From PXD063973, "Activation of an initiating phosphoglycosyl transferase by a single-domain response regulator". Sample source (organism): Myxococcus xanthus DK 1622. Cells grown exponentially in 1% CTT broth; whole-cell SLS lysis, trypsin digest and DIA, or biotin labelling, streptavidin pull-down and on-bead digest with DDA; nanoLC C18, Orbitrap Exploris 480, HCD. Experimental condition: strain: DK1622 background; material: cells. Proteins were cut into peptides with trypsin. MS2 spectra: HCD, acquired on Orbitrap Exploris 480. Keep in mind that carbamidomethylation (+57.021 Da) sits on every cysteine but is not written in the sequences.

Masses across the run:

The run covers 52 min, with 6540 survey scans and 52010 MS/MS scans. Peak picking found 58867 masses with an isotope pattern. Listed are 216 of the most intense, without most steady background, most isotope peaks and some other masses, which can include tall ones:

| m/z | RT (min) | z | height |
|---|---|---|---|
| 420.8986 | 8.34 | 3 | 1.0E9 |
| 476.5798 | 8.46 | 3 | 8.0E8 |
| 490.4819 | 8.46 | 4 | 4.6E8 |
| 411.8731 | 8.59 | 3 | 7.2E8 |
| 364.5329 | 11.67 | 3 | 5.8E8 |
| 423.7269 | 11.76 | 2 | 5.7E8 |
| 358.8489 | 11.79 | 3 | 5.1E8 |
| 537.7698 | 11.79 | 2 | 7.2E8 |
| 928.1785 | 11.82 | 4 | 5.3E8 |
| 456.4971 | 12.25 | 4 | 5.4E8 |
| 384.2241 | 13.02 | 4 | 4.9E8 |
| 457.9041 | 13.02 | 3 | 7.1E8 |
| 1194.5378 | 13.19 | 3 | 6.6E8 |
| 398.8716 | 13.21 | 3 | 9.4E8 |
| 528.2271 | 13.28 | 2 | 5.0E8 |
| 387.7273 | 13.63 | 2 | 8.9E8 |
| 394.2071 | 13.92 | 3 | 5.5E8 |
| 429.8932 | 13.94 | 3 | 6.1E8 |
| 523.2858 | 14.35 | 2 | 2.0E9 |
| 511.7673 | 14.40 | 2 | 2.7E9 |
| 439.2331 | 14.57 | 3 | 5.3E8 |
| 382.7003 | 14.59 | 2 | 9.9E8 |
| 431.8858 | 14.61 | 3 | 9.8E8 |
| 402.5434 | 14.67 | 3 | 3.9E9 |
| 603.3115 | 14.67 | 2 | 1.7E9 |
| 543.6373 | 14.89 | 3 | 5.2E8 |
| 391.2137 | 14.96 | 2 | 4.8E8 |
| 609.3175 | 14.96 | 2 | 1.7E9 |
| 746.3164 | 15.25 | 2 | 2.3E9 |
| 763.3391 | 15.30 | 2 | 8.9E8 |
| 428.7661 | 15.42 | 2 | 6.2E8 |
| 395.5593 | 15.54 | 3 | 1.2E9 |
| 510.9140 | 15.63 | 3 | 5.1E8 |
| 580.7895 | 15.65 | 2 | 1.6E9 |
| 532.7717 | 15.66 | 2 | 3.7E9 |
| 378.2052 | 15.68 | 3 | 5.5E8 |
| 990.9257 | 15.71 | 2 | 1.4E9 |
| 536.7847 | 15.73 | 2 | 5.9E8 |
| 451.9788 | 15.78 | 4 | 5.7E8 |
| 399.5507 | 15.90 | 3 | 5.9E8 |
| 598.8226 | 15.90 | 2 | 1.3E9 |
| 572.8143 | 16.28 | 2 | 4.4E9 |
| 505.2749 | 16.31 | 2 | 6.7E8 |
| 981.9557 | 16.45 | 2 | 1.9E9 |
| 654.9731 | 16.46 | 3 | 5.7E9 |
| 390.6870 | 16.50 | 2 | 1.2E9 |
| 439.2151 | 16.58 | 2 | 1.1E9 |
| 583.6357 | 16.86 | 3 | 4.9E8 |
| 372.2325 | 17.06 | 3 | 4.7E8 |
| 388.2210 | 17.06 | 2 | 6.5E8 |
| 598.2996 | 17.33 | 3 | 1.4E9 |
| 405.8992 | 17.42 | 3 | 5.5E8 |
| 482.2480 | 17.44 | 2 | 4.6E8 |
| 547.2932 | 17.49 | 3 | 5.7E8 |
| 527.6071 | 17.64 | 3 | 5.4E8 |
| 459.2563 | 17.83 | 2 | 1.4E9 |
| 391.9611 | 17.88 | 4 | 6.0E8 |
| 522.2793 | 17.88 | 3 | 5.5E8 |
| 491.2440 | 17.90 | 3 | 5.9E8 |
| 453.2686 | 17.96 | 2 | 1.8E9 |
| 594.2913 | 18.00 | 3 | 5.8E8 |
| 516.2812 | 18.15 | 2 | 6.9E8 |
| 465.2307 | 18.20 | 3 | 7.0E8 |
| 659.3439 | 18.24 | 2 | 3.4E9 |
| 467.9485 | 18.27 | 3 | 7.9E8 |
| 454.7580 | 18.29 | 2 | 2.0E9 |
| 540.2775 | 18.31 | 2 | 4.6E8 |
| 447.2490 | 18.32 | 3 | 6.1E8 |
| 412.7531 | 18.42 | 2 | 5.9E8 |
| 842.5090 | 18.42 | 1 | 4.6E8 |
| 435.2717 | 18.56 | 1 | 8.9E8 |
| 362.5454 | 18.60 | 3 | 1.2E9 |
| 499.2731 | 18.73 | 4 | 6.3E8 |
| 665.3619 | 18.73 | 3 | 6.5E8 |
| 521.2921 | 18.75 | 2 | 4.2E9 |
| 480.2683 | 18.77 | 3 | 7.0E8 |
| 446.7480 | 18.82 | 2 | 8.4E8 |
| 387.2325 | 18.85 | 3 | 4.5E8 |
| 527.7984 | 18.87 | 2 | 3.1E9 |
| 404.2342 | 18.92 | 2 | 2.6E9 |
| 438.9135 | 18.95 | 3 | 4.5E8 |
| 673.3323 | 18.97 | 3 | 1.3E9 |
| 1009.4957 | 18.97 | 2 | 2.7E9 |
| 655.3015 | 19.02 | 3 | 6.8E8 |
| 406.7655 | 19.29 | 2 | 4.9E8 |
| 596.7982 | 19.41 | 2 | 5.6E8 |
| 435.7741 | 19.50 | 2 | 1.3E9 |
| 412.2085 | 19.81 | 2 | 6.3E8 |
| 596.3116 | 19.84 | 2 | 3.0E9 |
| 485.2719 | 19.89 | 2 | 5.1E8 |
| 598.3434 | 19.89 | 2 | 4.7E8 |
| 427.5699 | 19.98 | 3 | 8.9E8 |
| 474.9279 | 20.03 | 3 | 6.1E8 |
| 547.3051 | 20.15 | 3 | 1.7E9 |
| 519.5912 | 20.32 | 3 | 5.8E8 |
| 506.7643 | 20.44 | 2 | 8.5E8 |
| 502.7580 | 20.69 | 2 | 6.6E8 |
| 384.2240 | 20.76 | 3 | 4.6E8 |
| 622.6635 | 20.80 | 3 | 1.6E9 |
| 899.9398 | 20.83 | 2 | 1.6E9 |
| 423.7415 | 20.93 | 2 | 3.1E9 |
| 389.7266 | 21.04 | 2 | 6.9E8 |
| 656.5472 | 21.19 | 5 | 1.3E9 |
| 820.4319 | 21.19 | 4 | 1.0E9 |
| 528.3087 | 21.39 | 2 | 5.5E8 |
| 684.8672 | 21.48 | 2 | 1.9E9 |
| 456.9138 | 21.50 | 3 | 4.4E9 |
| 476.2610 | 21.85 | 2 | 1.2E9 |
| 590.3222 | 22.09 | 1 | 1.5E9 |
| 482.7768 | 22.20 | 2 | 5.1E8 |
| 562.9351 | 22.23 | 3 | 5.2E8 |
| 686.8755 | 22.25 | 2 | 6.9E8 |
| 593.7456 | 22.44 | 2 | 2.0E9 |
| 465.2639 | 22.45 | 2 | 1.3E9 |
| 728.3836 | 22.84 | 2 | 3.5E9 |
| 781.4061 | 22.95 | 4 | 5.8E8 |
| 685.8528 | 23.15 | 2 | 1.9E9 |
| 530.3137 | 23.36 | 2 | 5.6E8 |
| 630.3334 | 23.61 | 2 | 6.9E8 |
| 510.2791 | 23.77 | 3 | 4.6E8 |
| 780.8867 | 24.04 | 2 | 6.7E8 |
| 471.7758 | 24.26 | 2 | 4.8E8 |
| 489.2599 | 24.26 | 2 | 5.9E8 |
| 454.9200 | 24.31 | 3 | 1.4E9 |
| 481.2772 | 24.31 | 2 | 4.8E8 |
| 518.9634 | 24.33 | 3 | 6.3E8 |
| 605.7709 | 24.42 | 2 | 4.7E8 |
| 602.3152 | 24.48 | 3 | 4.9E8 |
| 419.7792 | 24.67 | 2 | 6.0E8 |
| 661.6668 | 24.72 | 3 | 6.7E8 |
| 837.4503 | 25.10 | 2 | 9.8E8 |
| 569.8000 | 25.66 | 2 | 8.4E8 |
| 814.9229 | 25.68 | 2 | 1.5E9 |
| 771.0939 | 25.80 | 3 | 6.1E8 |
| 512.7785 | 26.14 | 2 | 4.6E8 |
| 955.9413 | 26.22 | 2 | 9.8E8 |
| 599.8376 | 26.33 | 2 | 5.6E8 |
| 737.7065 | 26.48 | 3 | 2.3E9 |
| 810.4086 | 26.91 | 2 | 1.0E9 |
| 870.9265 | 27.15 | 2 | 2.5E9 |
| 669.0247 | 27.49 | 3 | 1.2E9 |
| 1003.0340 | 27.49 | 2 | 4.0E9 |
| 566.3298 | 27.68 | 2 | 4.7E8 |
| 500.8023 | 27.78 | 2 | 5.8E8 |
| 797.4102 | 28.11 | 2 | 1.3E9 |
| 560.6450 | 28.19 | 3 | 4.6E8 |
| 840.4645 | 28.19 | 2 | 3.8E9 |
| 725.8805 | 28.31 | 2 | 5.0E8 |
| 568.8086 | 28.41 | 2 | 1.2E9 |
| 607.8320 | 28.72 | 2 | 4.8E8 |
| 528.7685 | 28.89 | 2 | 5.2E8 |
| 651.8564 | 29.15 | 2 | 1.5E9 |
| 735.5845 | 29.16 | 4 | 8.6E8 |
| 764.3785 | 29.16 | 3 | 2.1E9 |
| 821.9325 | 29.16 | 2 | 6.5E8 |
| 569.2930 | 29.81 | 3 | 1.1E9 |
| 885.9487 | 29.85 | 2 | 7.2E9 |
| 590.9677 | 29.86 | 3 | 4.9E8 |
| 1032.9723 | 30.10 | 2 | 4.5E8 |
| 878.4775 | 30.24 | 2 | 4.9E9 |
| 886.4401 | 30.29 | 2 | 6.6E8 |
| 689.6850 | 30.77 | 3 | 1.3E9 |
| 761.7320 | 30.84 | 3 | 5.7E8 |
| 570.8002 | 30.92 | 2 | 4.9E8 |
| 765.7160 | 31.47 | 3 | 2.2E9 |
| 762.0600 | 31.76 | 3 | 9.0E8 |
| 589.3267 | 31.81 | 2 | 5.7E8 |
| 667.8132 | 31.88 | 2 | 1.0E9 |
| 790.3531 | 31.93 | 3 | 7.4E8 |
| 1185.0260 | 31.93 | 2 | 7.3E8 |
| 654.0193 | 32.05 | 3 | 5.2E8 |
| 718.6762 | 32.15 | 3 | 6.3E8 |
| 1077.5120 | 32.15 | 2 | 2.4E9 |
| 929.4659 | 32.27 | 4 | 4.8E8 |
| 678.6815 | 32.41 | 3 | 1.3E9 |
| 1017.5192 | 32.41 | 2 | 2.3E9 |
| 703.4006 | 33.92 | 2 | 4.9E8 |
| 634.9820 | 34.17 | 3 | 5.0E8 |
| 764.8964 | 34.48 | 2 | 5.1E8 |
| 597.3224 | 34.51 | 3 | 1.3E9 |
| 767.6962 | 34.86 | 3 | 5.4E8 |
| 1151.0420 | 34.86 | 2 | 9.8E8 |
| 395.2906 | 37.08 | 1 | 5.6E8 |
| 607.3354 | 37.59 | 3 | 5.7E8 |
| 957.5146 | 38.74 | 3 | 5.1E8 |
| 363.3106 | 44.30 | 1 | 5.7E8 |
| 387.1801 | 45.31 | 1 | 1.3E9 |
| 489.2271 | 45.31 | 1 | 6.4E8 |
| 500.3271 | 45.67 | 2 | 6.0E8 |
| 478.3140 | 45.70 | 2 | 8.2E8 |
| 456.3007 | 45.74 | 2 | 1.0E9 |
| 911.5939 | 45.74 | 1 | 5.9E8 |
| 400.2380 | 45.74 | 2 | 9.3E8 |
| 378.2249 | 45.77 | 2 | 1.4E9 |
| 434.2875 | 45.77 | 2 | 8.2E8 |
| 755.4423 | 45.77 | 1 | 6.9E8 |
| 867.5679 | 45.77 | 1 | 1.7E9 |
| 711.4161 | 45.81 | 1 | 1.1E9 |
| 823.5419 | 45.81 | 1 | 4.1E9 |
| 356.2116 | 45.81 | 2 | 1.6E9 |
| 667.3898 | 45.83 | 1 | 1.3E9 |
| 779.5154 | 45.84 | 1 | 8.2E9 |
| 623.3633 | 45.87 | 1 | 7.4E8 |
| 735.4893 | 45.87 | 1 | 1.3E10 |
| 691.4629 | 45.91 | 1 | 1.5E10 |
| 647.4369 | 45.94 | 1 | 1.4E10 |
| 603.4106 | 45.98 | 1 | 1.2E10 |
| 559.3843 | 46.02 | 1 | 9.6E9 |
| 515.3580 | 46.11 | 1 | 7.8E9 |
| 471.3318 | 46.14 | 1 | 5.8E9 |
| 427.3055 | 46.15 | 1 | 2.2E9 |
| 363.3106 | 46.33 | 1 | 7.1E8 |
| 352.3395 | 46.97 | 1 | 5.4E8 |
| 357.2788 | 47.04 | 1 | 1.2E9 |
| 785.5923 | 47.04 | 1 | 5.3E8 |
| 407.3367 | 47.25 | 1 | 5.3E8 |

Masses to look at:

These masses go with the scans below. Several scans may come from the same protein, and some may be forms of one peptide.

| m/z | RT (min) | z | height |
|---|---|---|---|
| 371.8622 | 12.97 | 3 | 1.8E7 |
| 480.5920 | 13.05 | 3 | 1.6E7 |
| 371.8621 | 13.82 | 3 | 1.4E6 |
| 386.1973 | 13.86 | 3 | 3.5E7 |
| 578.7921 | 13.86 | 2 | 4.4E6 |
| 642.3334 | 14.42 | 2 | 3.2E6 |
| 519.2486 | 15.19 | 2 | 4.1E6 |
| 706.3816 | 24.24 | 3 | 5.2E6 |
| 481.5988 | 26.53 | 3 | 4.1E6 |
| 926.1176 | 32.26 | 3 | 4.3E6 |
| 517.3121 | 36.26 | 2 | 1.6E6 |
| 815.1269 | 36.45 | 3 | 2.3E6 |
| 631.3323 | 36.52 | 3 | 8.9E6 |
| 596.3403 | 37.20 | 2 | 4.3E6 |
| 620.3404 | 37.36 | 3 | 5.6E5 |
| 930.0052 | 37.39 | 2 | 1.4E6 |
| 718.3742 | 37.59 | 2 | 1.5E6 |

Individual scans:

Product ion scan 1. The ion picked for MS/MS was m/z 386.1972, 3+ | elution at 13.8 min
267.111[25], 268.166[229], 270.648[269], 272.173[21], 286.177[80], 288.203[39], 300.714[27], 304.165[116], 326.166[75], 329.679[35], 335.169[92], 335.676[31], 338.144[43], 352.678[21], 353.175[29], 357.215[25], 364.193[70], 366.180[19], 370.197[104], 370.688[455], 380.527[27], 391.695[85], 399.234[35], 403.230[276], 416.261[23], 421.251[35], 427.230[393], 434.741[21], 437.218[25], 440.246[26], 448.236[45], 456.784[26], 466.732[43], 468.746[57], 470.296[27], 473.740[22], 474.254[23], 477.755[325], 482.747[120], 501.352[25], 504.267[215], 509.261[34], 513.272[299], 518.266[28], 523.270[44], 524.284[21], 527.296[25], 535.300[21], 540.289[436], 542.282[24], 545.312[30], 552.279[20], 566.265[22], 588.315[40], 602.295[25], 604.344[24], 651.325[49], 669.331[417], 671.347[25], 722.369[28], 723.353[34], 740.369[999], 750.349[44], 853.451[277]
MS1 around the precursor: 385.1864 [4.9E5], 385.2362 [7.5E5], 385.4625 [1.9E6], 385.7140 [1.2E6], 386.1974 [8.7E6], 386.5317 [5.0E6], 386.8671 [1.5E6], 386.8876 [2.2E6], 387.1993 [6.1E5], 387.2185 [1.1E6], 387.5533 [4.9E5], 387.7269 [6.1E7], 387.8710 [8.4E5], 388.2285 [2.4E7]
Plausible peptides:
  MATLAEHVER (99%)
Annotation: y2 (304.165), y3 (403.230), y4 (540.289), y4 2+ (270.648), y5 (669.331), y5 2+ (335.169), y6 (740.369), y6 2+ (370.688), y7 (853.451), y7 2+ (427.230), y8 2+ (477.755), y9 2+ (513.272), y5-H2O (651.325), y5-H2O 2+ (326.166), y8-H2O 2+ (468.746), y9-H2O 2+ (504.267), int EH (267.111), int ATL-H2O (268.166), int ATL (286.177), int AEH (338.144), int ATLA (357.215), int EHV (366.180), int AEHV (437.218)

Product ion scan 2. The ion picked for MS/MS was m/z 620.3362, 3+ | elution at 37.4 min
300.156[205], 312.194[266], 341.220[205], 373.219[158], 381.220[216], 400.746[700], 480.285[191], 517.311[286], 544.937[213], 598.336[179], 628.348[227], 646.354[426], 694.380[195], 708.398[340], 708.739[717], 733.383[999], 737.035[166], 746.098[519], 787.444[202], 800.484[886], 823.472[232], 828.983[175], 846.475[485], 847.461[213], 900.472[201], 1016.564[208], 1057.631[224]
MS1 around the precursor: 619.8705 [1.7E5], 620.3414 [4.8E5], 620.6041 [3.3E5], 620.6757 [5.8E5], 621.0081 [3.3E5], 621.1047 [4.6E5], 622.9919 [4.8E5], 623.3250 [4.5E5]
Plausible peptides:
  LGEILMDAGLLSETQLR (90%)
Annotation: y4 (517.311), y5 (646.354), y6 (733.383), y7 (846.475), y8 2+ (480.285), y9 (1016.564), b3 (300.156), y5-H2O (628.348)

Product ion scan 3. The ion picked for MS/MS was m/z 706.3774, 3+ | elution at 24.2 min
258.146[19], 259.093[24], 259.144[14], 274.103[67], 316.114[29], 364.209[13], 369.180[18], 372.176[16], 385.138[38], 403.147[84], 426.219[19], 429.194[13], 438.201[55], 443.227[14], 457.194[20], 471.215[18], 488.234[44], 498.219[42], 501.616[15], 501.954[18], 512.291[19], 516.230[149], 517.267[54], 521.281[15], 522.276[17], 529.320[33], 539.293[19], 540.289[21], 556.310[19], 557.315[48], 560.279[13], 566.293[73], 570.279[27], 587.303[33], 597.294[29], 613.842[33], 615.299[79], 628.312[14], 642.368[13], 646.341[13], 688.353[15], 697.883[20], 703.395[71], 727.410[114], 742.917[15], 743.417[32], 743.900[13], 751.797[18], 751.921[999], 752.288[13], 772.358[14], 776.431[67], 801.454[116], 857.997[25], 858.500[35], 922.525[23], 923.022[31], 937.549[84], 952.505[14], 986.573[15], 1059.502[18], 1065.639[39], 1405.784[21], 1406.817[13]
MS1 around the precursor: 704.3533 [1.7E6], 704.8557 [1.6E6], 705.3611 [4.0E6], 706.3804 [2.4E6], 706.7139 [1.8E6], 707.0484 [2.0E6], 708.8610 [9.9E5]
Plausible peptides:
  SGEELVPPQDKPIPLPSTGR (90%)
Annotation: y7 (727.410), y7 2+ (364.209), y9 (937.549), y10 (1065.639), y13 (1405.784), y13 2+ (703.395), y14 2+ (751.921), y15 2+ (801.454), y16 2+ (857.997), y17 2+ (922.525), b3 (274.103), b4 (403.147), b5 (516.230), b6 (615.299), y14-H2O 2+ (742.917), b4-H2O (385.138), b5-H2O (498.219), b6-H2O (597.294), a5 (488.234), a6 (587.303), int EE (259.093), int GEE (316.114), int EEL (372.176), int PPQD (438.201), int PPQDK (566.293), y16 2+ 13C (858.500), y17 2+ 13C (923.022)

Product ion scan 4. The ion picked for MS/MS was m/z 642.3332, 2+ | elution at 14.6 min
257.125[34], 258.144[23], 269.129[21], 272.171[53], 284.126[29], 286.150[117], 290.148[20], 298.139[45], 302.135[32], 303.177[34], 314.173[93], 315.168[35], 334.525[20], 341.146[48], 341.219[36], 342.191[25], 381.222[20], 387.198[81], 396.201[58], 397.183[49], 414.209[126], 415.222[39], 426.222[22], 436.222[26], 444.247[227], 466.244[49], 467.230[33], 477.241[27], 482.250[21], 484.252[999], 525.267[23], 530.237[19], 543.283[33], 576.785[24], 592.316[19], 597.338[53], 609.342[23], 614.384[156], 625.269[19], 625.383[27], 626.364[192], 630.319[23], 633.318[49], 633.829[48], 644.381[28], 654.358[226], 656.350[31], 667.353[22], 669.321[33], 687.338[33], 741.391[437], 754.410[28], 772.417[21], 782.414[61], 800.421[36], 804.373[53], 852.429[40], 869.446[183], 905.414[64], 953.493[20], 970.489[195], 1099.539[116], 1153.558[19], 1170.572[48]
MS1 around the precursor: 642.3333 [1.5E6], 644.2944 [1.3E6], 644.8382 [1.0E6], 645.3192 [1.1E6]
Plausible peptides:
  LAETQSGLPPDR (99%)
Annotation: y2 (290.148), y3 (387.198), y4 (484.252), y5 (597.338), y6 (654.358), y7 (741.391), y8 (869.446), y9 (970.489), y10 (1099.539), y11 (1170.572), b3 (314.173), b4 (415.222), b5 (543.283), b6 (630.319), b7 (687.338), b8 (800.421), y4-H2O (466.244), y4-NH3 (467.230), y8-NH3 (852.429), y8-H2O 2+ (426.222), y9-NH3 2+ (477.241), y11-NH3 (1153.558), y11-H2O 2+ (576.785), b5-H2O (525.267), b7-H2O (669.321), b8-H2O (782.414), a8 (772.417), prec-H2O 2+ (633.318), prec-NH3 2+ (633.829), int SGL (258.144), int AET-H2O (284.126), int AET (302.135)

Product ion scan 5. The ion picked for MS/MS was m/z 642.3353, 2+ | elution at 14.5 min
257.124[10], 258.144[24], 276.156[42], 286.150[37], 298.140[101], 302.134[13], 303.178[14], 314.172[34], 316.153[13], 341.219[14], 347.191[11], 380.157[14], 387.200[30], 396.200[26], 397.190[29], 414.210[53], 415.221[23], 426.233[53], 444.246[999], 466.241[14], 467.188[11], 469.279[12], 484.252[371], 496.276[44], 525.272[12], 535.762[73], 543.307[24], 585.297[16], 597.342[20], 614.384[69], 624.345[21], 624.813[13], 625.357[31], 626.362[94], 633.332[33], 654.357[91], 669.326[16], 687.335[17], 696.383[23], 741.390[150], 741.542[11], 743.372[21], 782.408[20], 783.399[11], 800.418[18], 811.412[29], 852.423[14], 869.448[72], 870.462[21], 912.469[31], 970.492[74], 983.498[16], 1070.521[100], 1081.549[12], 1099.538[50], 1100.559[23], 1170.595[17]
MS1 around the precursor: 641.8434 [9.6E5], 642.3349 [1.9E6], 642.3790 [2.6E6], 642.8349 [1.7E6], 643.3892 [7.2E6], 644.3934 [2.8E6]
Same precursor as scan 4 and at about the same time. Recurring here: scan 4's y4, y5, y6, y7, y8, y9, y10 and y11.
Plausible peptides:
  LAETQSGLPPDR (99%)
Annotation: y3 (387.200), y4 (484.252), y5 (597.342), y6 (654.357), y7 (741.390), y8 (869.448), y9 (970.492), y10 (1099.538), y11 (1170.595), b3 (314.172), b4 (415.221), b7 (687.335), b8 (800.418), y4-H2O (466.241), y8-NH3 (852.423), b5-H2O (525.272), b7-H2O (669.326), b8-H2O (782.408), b8-NH3 (783.399), prec-H2O 2+ (633.332), int SGL (258.144), int AET (302.134)

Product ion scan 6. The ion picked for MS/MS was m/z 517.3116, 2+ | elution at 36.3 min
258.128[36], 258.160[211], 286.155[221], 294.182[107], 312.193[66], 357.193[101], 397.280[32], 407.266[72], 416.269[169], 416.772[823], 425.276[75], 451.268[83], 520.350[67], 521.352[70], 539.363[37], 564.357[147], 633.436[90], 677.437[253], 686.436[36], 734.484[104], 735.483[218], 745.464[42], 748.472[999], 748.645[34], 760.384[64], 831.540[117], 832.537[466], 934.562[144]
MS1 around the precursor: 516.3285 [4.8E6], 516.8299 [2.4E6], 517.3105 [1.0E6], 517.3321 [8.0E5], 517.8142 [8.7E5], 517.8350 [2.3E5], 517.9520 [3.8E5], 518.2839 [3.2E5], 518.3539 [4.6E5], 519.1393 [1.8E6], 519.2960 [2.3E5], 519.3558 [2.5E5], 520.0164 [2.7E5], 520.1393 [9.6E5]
Plausible peptides:
  VWALLYLR (99%)
Annotation: y3 (451.268), y4 (564.357), y5 (677.437), y6 (748.472), y7 (934.562), b2 (286.155), b3 (357.193), a2 (258.160)
Apparently also in the isolation window: SIPTLLLFK (2+, m/z 516.33): y2 (294.182), y3 (407.266), y4 (520.350), y5 (633.436), y6 (734.484), y7 (831.540)

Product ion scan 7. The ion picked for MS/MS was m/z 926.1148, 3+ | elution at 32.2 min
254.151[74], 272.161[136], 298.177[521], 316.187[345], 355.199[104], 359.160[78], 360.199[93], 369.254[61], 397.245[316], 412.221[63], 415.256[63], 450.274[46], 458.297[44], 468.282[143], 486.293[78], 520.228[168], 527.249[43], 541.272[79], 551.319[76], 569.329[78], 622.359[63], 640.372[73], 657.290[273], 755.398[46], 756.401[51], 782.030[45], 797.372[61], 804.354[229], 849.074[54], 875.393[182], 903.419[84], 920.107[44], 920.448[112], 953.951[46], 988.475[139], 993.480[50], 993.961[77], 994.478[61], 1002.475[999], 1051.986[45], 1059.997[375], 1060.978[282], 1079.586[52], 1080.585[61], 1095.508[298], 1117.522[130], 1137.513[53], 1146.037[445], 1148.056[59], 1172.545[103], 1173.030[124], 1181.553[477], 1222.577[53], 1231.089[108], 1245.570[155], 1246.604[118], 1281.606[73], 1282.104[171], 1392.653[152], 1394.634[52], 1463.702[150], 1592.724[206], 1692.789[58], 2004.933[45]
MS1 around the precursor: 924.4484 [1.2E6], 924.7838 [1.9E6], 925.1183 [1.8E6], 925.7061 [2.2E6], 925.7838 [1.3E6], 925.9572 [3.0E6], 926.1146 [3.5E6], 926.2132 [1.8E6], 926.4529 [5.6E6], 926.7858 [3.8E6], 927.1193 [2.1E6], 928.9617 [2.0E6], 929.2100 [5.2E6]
Plausible peptides:
  TLTVATADPTNVEAFQELAFHCGQR (99%)
Annotation: y3 (360.199), y4 (520.228), y5 (657.290), y6 (804.354), y7 (875.393), y8 (988.475), y9 (1117.522), y10 (1245.570), y11 (1392.653), y12 (1463.702), y13 (1592.724), y15 2+ (903.419), y16 2+ (953.951), y17 2+ (1002.475), y18 2+ (1059.997), y19 2+ (1095.508), y20 2+ (1146.037), y21 2+ (1181.553), y22 2+ (1231.089), y23 2+ (1281.606), b3 (316.187), b4 (415.256), b5 (486.293), y17-H2O 2+ (993.480), y17-NH3 2+ (993.961), y20-NH3 2+ (1137.513), y21-H2O 2+ (1172.545), y21-NH3 2+ (1173.030), y22-NH3 2+ (1222.577), b3-H2O (298.177), b4-H2O (397.245), b5-H2O (468.282), b6-H2O (569.329), b7-H2O (640.372), b8-H2O (755.398), a5 (458.297), prec-H2O 3+ (920.107), prec-NH3 3+ (920.448), int TVA-H2O (254.151), int TVA (272.161), int ATAD (359.160), int PTNV (412.221), y23 2+ 13C (1282.104)

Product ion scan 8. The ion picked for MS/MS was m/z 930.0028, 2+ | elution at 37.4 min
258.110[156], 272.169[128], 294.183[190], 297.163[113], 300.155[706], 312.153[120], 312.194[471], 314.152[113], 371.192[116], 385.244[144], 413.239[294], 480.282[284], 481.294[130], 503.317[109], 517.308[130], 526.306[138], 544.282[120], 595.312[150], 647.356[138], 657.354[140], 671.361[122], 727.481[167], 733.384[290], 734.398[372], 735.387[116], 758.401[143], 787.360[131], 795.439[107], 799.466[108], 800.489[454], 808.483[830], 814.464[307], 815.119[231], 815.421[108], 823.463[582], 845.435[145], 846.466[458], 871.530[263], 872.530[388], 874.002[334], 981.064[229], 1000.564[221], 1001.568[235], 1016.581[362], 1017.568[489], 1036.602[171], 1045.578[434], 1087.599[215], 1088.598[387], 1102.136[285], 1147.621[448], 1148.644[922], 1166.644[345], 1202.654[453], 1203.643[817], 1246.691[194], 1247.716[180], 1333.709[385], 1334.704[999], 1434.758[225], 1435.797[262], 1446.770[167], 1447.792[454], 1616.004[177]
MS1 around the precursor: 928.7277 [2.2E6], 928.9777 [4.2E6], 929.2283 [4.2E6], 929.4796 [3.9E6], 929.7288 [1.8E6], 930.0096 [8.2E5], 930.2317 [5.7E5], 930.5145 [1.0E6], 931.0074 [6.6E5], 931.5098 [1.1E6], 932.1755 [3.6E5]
The same neutral mass as scan 2, in a different charge state and at about the same time. Shared peaks include scan 2's b3, y4, y6, y7, y8 2+ and y9.
Plausible peptides:
  LGEILMDAGLLSETQLR (99%)
Annotation: y4 (517.308), y6 (733.384), y7 (846.466), y8 2+ (480.282), y9 (1016.581), y10 (1087.599), y11 (1202.654), y13 (1446.770), b3 (300.155), b4 (413.239), b6 (657.354), a4 (385.244)

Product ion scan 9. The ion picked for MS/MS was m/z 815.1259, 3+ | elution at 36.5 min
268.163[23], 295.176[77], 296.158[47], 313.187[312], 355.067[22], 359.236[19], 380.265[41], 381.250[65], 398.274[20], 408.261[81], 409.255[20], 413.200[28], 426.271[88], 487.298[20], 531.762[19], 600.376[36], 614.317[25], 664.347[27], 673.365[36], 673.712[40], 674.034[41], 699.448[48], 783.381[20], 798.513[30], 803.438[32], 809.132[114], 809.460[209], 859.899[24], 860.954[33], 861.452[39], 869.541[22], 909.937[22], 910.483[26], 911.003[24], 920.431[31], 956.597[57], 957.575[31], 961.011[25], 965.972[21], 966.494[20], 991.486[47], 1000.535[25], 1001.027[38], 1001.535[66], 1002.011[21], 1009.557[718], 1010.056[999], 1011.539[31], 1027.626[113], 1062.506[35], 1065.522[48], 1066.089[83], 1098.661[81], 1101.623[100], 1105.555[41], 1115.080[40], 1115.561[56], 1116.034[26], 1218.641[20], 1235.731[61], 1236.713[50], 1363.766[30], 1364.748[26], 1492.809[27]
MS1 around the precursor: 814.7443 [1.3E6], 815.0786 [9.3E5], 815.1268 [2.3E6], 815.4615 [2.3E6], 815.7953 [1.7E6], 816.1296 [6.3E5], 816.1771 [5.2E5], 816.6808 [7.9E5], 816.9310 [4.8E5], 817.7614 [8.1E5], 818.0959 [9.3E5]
Plausible peptides:
  QLAIPTVDLEQHAASAVVLQALR (99%)
Annotation: y3 (359.236), y4 (487.298), y5 (600.376), y6 (699.448), y7 (798.513), y8 (869.541), y9 (956.597), y10 (1027.626), y11 (1098.661), y12 (1235.731), y13 (1363.766), y14 (1492.809), y16 2+ (860.954), y18 2+ (961.011), y19 2+ (1009.557), y20 2+ (1066.089), y21 2+ (1101.623), b3 (313.187), b4 (426.271), b12 2+ (673.365), y19-H2O 2+ (1000.535), y19-NH3 2+ (1001.027), b3-H2O (295.176), b3-NH3 (296.158), b4-H2O (408.261), b12-H2O 2+ (664.347), a4 (398.274), prec-H2O 3+ (809.132), prec-NH3 3+ (809.460), int PTVD (413.200), y16 2+ 13C (861.452), y19-NH3 2+ 13C (1001.535), y19 2+ 13C (1010.056)

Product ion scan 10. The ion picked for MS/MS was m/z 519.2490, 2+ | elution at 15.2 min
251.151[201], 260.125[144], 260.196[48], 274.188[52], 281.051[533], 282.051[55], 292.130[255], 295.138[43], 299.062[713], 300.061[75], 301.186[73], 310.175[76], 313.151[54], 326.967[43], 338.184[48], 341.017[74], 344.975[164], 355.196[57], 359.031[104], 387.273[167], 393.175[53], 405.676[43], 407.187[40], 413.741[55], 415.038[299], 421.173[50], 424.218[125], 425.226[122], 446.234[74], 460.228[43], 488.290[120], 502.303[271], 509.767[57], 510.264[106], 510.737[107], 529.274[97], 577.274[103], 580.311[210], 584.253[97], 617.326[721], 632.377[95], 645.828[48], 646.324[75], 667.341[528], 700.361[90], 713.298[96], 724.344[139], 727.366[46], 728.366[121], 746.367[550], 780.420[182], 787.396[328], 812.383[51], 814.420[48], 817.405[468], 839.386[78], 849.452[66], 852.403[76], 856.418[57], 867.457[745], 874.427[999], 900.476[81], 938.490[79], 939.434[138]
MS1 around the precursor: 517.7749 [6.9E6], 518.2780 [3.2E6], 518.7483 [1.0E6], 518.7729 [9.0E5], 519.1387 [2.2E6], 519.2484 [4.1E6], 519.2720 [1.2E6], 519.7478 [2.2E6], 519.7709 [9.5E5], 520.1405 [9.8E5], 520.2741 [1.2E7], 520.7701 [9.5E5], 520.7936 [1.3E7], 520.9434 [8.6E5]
Plausible peptides:
  YGAEN(deam)DLVR (99%)
Annotation: y2 (274.188), y3 (387.273), y4 (502.303), y5 (617.326), y6 (746.367), y7 (817.405), y8 (874.427), b3 (292.130), b4 (421.173), y6-H2O (728.366), y8-H2O (856.418), a4 (393.175), prec-NH3 2+ (510.737)

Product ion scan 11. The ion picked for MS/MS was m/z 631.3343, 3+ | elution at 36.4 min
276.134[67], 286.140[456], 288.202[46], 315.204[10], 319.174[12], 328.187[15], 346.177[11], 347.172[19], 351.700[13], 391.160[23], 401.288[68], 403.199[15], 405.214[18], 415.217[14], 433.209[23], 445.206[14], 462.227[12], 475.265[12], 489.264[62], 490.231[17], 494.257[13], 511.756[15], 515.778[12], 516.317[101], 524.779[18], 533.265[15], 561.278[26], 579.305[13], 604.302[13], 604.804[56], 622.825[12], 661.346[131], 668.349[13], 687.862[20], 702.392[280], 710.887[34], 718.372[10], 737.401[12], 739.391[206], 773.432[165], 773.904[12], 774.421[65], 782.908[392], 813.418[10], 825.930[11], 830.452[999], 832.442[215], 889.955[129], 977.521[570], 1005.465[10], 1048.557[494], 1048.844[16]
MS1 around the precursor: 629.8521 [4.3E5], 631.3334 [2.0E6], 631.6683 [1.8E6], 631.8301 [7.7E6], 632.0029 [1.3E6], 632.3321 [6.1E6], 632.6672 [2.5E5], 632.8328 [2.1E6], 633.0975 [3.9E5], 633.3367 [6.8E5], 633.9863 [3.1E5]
Plausible peptides:
  LDVSGVLSVFRDEATGAR (99%)
Annotation: y5 (475.265), y6 (604.302), y9 2+ (511.756), y11 2+ (604.804), y12 2+ (661.346), y13 2+ (710.887), y14 2+ (739.391), y15 2+ (782.908), y16 2+ (832.442), y17 2+ (889.955), b3 (328.187), b4 (415.217), y9-NH3 (1005.465), y15-H2O 2+ (773.904)
Apparently also in the isolation window: DVAFGAWDIIR (2+, m/z 631.83): b3 (286.140), y2 (288.202), y3 (401.288), b4 (433.209), b5 (490.231), y4 (516.317), y5 (702.392), y6 (773.432), y7 (830.452), y8 (977.521), y9 (1048.557)

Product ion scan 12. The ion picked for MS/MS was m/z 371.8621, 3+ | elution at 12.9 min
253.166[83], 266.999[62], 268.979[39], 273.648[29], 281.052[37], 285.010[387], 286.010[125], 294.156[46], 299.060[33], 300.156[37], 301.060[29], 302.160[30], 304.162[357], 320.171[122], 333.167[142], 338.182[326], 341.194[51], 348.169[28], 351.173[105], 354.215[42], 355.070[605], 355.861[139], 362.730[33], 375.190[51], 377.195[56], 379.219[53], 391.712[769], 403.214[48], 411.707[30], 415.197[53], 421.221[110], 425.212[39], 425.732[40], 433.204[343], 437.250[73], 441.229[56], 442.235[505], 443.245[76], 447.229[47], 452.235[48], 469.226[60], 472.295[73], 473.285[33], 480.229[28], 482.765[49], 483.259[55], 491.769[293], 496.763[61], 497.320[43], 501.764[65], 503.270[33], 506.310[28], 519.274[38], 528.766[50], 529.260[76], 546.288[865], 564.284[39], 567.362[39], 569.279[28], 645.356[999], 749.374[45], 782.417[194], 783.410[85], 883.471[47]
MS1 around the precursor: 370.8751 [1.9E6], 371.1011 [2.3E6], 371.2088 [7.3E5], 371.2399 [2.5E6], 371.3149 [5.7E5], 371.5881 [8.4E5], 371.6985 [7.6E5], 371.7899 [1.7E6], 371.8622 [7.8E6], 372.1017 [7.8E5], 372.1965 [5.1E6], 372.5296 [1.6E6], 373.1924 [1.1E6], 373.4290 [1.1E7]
Plausible peptides:
  MVTHVIEER (99%)
Annotation: y2 (304.162), y3 (433.204), y4 (546.288), y4 2+ (273.648), y5 (645.356), y6 (782.417), y6 2+ (391.712), y7 (883.471), y7 2+ (442.235), y8 2+ (491.769), b4 (469.226), b6 2+ (341.194), y3-H2O (415.197), y4-NH3 (529.260), y8-H2O 2+ (482.765), y8-NH3 2+ (483.259), a4 (441.229), int VTH-H2O (320.171), int VTH (338.182), int VTHV (437.250)

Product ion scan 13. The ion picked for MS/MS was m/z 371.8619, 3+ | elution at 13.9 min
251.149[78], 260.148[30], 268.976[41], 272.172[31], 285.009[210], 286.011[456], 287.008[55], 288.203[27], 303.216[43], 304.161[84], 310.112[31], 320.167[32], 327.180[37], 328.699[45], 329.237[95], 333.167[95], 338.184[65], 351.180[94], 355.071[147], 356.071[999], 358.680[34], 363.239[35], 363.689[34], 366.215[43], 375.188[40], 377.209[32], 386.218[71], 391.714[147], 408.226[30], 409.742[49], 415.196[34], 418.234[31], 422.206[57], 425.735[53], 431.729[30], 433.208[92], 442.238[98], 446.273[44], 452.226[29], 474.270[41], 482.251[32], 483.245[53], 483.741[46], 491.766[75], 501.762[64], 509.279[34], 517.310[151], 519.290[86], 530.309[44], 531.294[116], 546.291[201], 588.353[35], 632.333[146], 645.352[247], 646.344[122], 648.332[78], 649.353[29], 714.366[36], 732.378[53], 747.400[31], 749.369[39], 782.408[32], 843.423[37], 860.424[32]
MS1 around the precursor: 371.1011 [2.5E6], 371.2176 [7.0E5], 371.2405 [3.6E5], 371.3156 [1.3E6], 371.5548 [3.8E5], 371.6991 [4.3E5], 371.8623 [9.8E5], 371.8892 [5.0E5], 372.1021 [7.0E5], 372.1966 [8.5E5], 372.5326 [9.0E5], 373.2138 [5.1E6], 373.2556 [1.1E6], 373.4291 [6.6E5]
Same precursor as scan 12. The peaks in common include that scan's y2, y3, y4, y5, y6, y6 2+, y7 2+ and y8 2+.
Plausible peptides:
  MVTHVIEER (99%)
Annotation: y2 (304.161), y3 (433.208), y4 (546.291), y5 (645.352), y6 (782.408), y6 2+ (391.714), y7 2+ (442.238), y8 2+ (491.766), y3-H2O (415.196)

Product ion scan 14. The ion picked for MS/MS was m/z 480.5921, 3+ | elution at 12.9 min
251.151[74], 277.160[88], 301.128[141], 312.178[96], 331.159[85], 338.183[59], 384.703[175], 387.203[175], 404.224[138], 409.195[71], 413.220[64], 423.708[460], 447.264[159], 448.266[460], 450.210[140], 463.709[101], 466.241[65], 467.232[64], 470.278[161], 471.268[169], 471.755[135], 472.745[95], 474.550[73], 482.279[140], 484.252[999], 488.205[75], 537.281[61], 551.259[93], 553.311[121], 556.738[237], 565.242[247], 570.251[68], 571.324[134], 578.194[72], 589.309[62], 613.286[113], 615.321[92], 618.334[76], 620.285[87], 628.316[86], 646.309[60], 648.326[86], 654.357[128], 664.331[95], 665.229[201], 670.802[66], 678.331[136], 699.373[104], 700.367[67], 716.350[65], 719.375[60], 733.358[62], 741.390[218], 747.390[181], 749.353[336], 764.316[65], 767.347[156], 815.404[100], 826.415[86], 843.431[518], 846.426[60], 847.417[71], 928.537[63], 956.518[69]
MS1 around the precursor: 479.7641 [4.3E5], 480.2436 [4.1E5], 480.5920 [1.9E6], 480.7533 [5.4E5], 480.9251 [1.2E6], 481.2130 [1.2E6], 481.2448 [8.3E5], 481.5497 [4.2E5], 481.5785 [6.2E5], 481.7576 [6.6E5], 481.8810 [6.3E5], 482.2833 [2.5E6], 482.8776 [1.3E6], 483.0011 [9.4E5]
Compared with scan 5, the neutral mass is about 156.10 Da heavier. Recurring here: that scan's y3, y4, y6 and y7. Shifted by that mass: scan 5's b3 to 470.278 (b4 here), b4 to 571.324 (b5 here), b7 to 843.431 (b8 here), b8 to 956.518 (b9 here).
Plausible peptides:
  RLAETQSGLPPDR (99%)
Annotation: y3 (387.203), y4 (484.252), y6 (654.357), y7 (741.390), b4 (470.278), b5 (571.324), b6 (699.373), b8 (843.431), b9 (956.518), y4-H2O (466.241), y4-NH3 (467.232), b5-H2O (553.311), b5-H2O 2+ (277.160), b7-H2O 2+ (384.703), b8-NH3 (826.415), b8-H2O 2+ (413.220)

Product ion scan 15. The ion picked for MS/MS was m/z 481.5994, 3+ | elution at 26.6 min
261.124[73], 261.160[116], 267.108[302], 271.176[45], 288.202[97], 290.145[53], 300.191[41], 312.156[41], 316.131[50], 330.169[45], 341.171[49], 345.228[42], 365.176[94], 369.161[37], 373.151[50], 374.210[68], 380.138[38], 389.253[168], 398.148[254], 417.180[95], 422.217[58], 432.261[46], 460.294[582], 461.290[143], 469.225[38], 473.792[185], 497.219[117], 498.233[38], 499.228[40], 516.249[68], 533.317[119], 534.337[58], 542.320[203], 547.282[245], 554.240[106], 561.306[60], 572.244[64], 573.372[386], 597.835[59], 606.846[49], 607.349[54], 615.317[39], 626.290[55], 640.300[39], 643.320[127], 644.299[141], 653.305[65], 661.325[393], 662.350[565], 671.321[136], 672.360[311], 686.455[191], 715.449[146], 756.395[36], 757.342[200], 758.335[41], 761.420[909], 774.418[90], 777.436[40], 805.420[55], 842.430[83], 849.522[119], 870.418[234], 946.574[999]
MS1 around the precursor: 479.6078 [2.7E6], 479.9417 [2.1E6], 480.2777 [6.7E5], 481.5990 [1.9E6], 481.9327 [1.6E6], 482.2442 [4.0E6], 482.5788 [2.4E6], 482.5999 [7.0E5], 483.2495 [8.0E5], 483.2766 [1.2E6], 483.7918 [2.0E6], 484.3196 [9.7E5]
Plausible peptides:
  VMEHPYLLATLR (99%)
Annotation: y2 (288.202), y3 (389.253), y4 (460.294), y5 (573.372), y6 (686.455), y7 (849.522), y8 (946.574), y8 2+ (473.792), y9 2+ (542.320), y10 2+ (606.846), y11 2+ (672.360), b4 (497.219), b6 (757.342), b7 (870.418), y2-NH3 (271.176), y9-H2O 2+ (533.317), y10-H2O 2+ (597.835), a4 (469.225), a7 (842.430), int PY (261.124), int EH (267.108), int PYL (374.210), int MEH-H2O (380.138), int MEH (398.148), y10 2+ 13C (607.349)
Apparently also in the isolation window: QAWEGVLNSAVDR (3+, m/z 482.24): y2 (290.145), y5 (547.282), b5 (572.244), y6 (661.325), b6 (671.321), y7 (774.418)

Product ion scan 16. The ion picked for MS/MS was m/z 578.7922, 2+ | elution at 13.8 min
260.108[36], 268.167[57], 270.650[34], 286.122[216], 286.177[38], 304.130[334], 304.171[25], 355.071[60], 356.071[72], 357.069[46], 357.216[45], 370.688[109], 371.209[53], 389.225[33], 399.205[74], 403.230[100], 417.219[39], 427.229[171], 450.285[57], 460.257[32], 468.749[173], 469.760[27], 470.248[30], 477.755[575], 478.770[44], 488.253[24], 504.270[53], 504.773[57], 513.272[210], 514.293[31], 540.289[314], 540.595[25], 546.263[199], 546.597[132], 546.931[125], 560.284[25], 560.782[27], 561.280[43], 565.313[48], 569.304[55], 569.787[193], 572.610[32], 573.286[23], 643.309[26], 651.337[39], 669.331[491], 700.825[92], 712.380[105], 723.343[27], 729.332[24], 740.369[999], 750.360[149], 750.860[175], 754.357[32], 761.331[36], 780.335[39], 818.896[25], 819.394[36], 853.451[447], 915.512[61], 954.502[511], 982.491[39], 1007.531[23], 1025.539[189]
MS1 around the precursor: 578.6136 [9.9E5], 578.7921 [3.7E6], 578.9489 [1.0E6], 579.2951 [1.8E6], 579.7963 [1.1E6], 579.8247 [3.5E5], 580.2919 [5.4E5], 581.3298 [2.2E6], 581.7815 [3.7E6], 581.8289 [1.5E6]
The same neutral mass as scan 1, at another charge and at about the same time. Recurring here: scan 1's y4, y5, y6, y6 2+, y7, y7 2+, y8 2+ and y9 2+.
Plausible peptides:
  MATLAEHVER (99%)
Annotation: y3 (403.230), y4 (540.289), y5 (669.331), y6 (740.369), y6 2+ (370.688), y7 (853.451), y7 2+ (427.229), y8 (954.502), y8 2+ (477.755), y9 (1025.539), y9 2+ (513.272), b3 (304.130), b4 (417.219), b5 (488.253), b7 (754.357), y6-NH3 (723.343), y8-H2O 2+ (468.749), y9-H2O (1007.531), y9-H2O 2+ (504.270), b3-H2O (286.122), b4-H2O (399.205), b5-H2O (470.248), a5 (460.257), prec-H2O 2+ (569.787), int ATL-H2O (268.167), int ATL (286.177), int ATLA (357.216), y9-H2O 2+ 13C (504.773)

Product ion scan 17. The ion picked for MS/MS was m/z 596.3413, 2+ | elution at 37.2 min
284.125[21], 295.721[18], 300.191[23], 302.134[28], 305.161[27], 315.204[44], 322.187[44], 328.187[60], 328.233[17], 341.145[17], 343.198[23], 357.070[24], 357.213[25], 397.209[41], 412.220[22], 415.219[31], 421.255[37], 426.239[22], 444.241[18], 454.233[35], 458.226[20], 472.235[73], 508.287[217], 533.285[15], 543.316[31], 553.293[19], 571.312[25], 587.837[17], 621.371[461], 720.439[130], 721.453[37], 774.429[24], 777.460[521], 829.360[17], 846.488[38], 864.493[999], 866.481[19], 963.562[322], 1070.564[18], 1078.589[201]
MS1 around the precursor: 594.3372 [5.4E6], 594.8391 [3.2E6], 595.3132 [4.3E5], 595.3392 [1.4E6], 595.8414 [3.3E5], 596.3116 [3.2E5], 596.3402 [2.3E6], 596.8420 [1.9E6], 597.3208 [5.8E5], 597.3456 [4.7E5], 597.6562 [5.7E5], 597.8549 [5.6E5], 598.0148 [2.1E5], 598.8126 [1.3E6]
Plausible peptides:
  LDVSGVLSVFR (99%)
Annotation: y2 (322.187), y3 (421.255), y4 (508.287), y5 (621.371), y6 (720.439), y7 (777.460), y8 (864.493), y9 (963.562), y10 (1078.589), b3 (328.187), b4 (415.219), b5 (472.235), b6 (571.312), y2-NH3 (305.161), y8-H2O (846.488), b4-H2O (397.209), b5-H2O (454.233), b6-H2O (553.293), a3 (300.191), a6 (543.316), int DVS-H2O (284.125), int DVS (302.134), int VSGV (343.198), int SGVL (357.213)

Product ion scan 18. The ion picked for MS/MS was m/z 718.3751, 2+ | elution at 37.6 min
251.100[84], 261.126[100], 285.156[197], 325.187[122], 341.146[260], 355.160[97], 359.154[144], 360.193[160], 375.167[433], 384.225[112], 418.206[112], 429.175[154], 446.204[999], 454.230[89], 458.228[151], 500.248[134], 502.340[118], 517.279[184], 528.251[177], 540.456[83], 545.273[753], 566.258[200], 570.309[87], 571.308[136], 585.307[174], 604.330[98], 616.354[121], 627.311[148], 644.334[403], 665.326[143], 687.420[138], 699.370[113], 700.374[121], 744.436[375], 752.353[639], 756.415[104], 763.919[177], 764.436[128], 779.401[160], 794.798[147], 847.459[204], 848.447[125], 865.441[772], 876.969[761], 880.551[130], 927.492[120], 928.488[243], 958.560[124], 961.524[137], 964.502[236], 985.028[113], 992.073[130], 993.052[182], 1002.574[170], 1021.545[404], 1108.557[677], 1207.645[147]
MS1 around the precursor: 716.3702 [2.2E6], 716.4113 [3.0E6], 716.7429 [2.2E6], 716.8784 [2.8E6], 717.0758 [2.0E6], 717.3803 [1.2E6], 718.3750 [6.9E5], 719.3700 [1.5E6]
Compared with scan 17, this peptide measures about 244.07 Da heavier. Shared peaks include scan 17's b6. Shifted by that mass: scan 17's y2 to 566.258 (y4 here), y3 to 665.326 (y5 here), y4 to 752.353 (y6 here), y5 to 865.441 (y7 here), y6 to 964.502 (y8 here).
Plausible peptides:
  LDVSGVLSVFRDE (99%)
Annotation: y4 (566.258), y5 (665.326), y6 (752.353), y7 (865.441), y8 (964.502), y9 (1021.545), y10 (1108.557), y11 (1207.645), y11 2+ (604.330), b6 (571.308), b5-H2O (454.230), int DVSG (359.154)

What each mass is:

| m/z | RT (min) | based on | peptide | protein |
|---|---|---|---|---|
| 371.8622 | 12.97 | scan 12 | MVTHVIEER | HTH-type transcriptional regulator (Q1D657) |
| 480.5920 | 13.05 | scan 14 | RLAETQSGLPPDR | HTH-type transcriptional regulator (Q1D657) |
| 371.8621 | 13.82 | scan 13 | MVTHVIEER | HTH-type transcriptional regulator (Q1D657) |
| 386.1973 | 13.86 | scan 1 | MATLAEHVER | HTH-type transcriptional regulator (Q1D657) |
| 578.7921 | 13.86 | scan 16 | MATLAEHVER | HTH-type transcriptional regulator (Q1D657) |
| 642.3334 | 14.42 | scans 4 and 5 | LAETQSGLPPDR | HTH-type transcriptional regulator (Q1D657) |
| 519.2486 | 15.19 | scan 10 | YGAEN(deam)DLVR | HTH-type transcriptional regulator (Q1D657) |
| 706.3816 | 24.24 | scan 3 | SGEELVPPQDKPIPLPSTGR | Radical SAM domain protein (Q1D4V3) |
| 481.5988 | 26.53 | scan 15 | VMEHPYLLATLR | Radical SAM domain protein (Q1D4V3) |
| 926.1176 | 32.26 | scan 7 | TLTVATADPTNVEAFQELAFHCGQR | General secretory system II protein E, N-terminal domain protein (Q1D5Q5) |
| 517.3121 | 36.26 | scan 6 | VWALLYLR | HTH-type transcriptional regulator (Q1D657) |
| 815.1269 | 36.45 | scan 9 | QLAIPTVDLEQHAASAVVLQALR | General secretory system II protein E, N-terminal domain protein (Q1D5Q5) |
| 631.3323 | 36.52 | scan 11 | LDVSGVLSVFRDEATGAR | HTH-type transcriptional regulator (Q1D657) |
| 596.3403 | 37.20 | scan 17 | LDVSGVLSVFR | HTH-type transcriptional regulator (Q1D657) |
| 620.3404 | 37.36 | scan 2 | LGEILMDAGLLSETQLR | General secretory system II protein E, N-terminal domain protein (Q1D5Q5) |
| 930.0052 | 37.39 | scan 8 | LGEILMDAGLLSETQLR | General secretory system II protein E, N-terminal domain protein (Q1D5Q5) |
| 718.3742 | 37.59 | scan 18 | LDVSGVLSVFRDE | HTH-type transcriptional regulator (Q1D657) |

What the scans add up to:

- Scans 1, 4, 5, 6, 10, 11, 12, 13, 14, 16, 17 and 18: 9 peptides of HTH-type transcriptional regulator (MXAN_3679, Q1D657). These scans cover residues 51-58, 104-121, 138-150, 157-166 and 177-194 of its 198 residues.
- Scans 2, 7, 8 and 9: 3 peptides of General secretory system II protein E, N-terminal domain protein (MXAN_3836, Q1D5Q5). These scans cover residues 72-88, 123-145 and 165-189 of its 308 residues.
- Scans 3 and 15: 2 peptides of Radical SAM domain protein (MXAN_4145, Q1D4V3). These scans cover residues 32-63 of its 450 residues.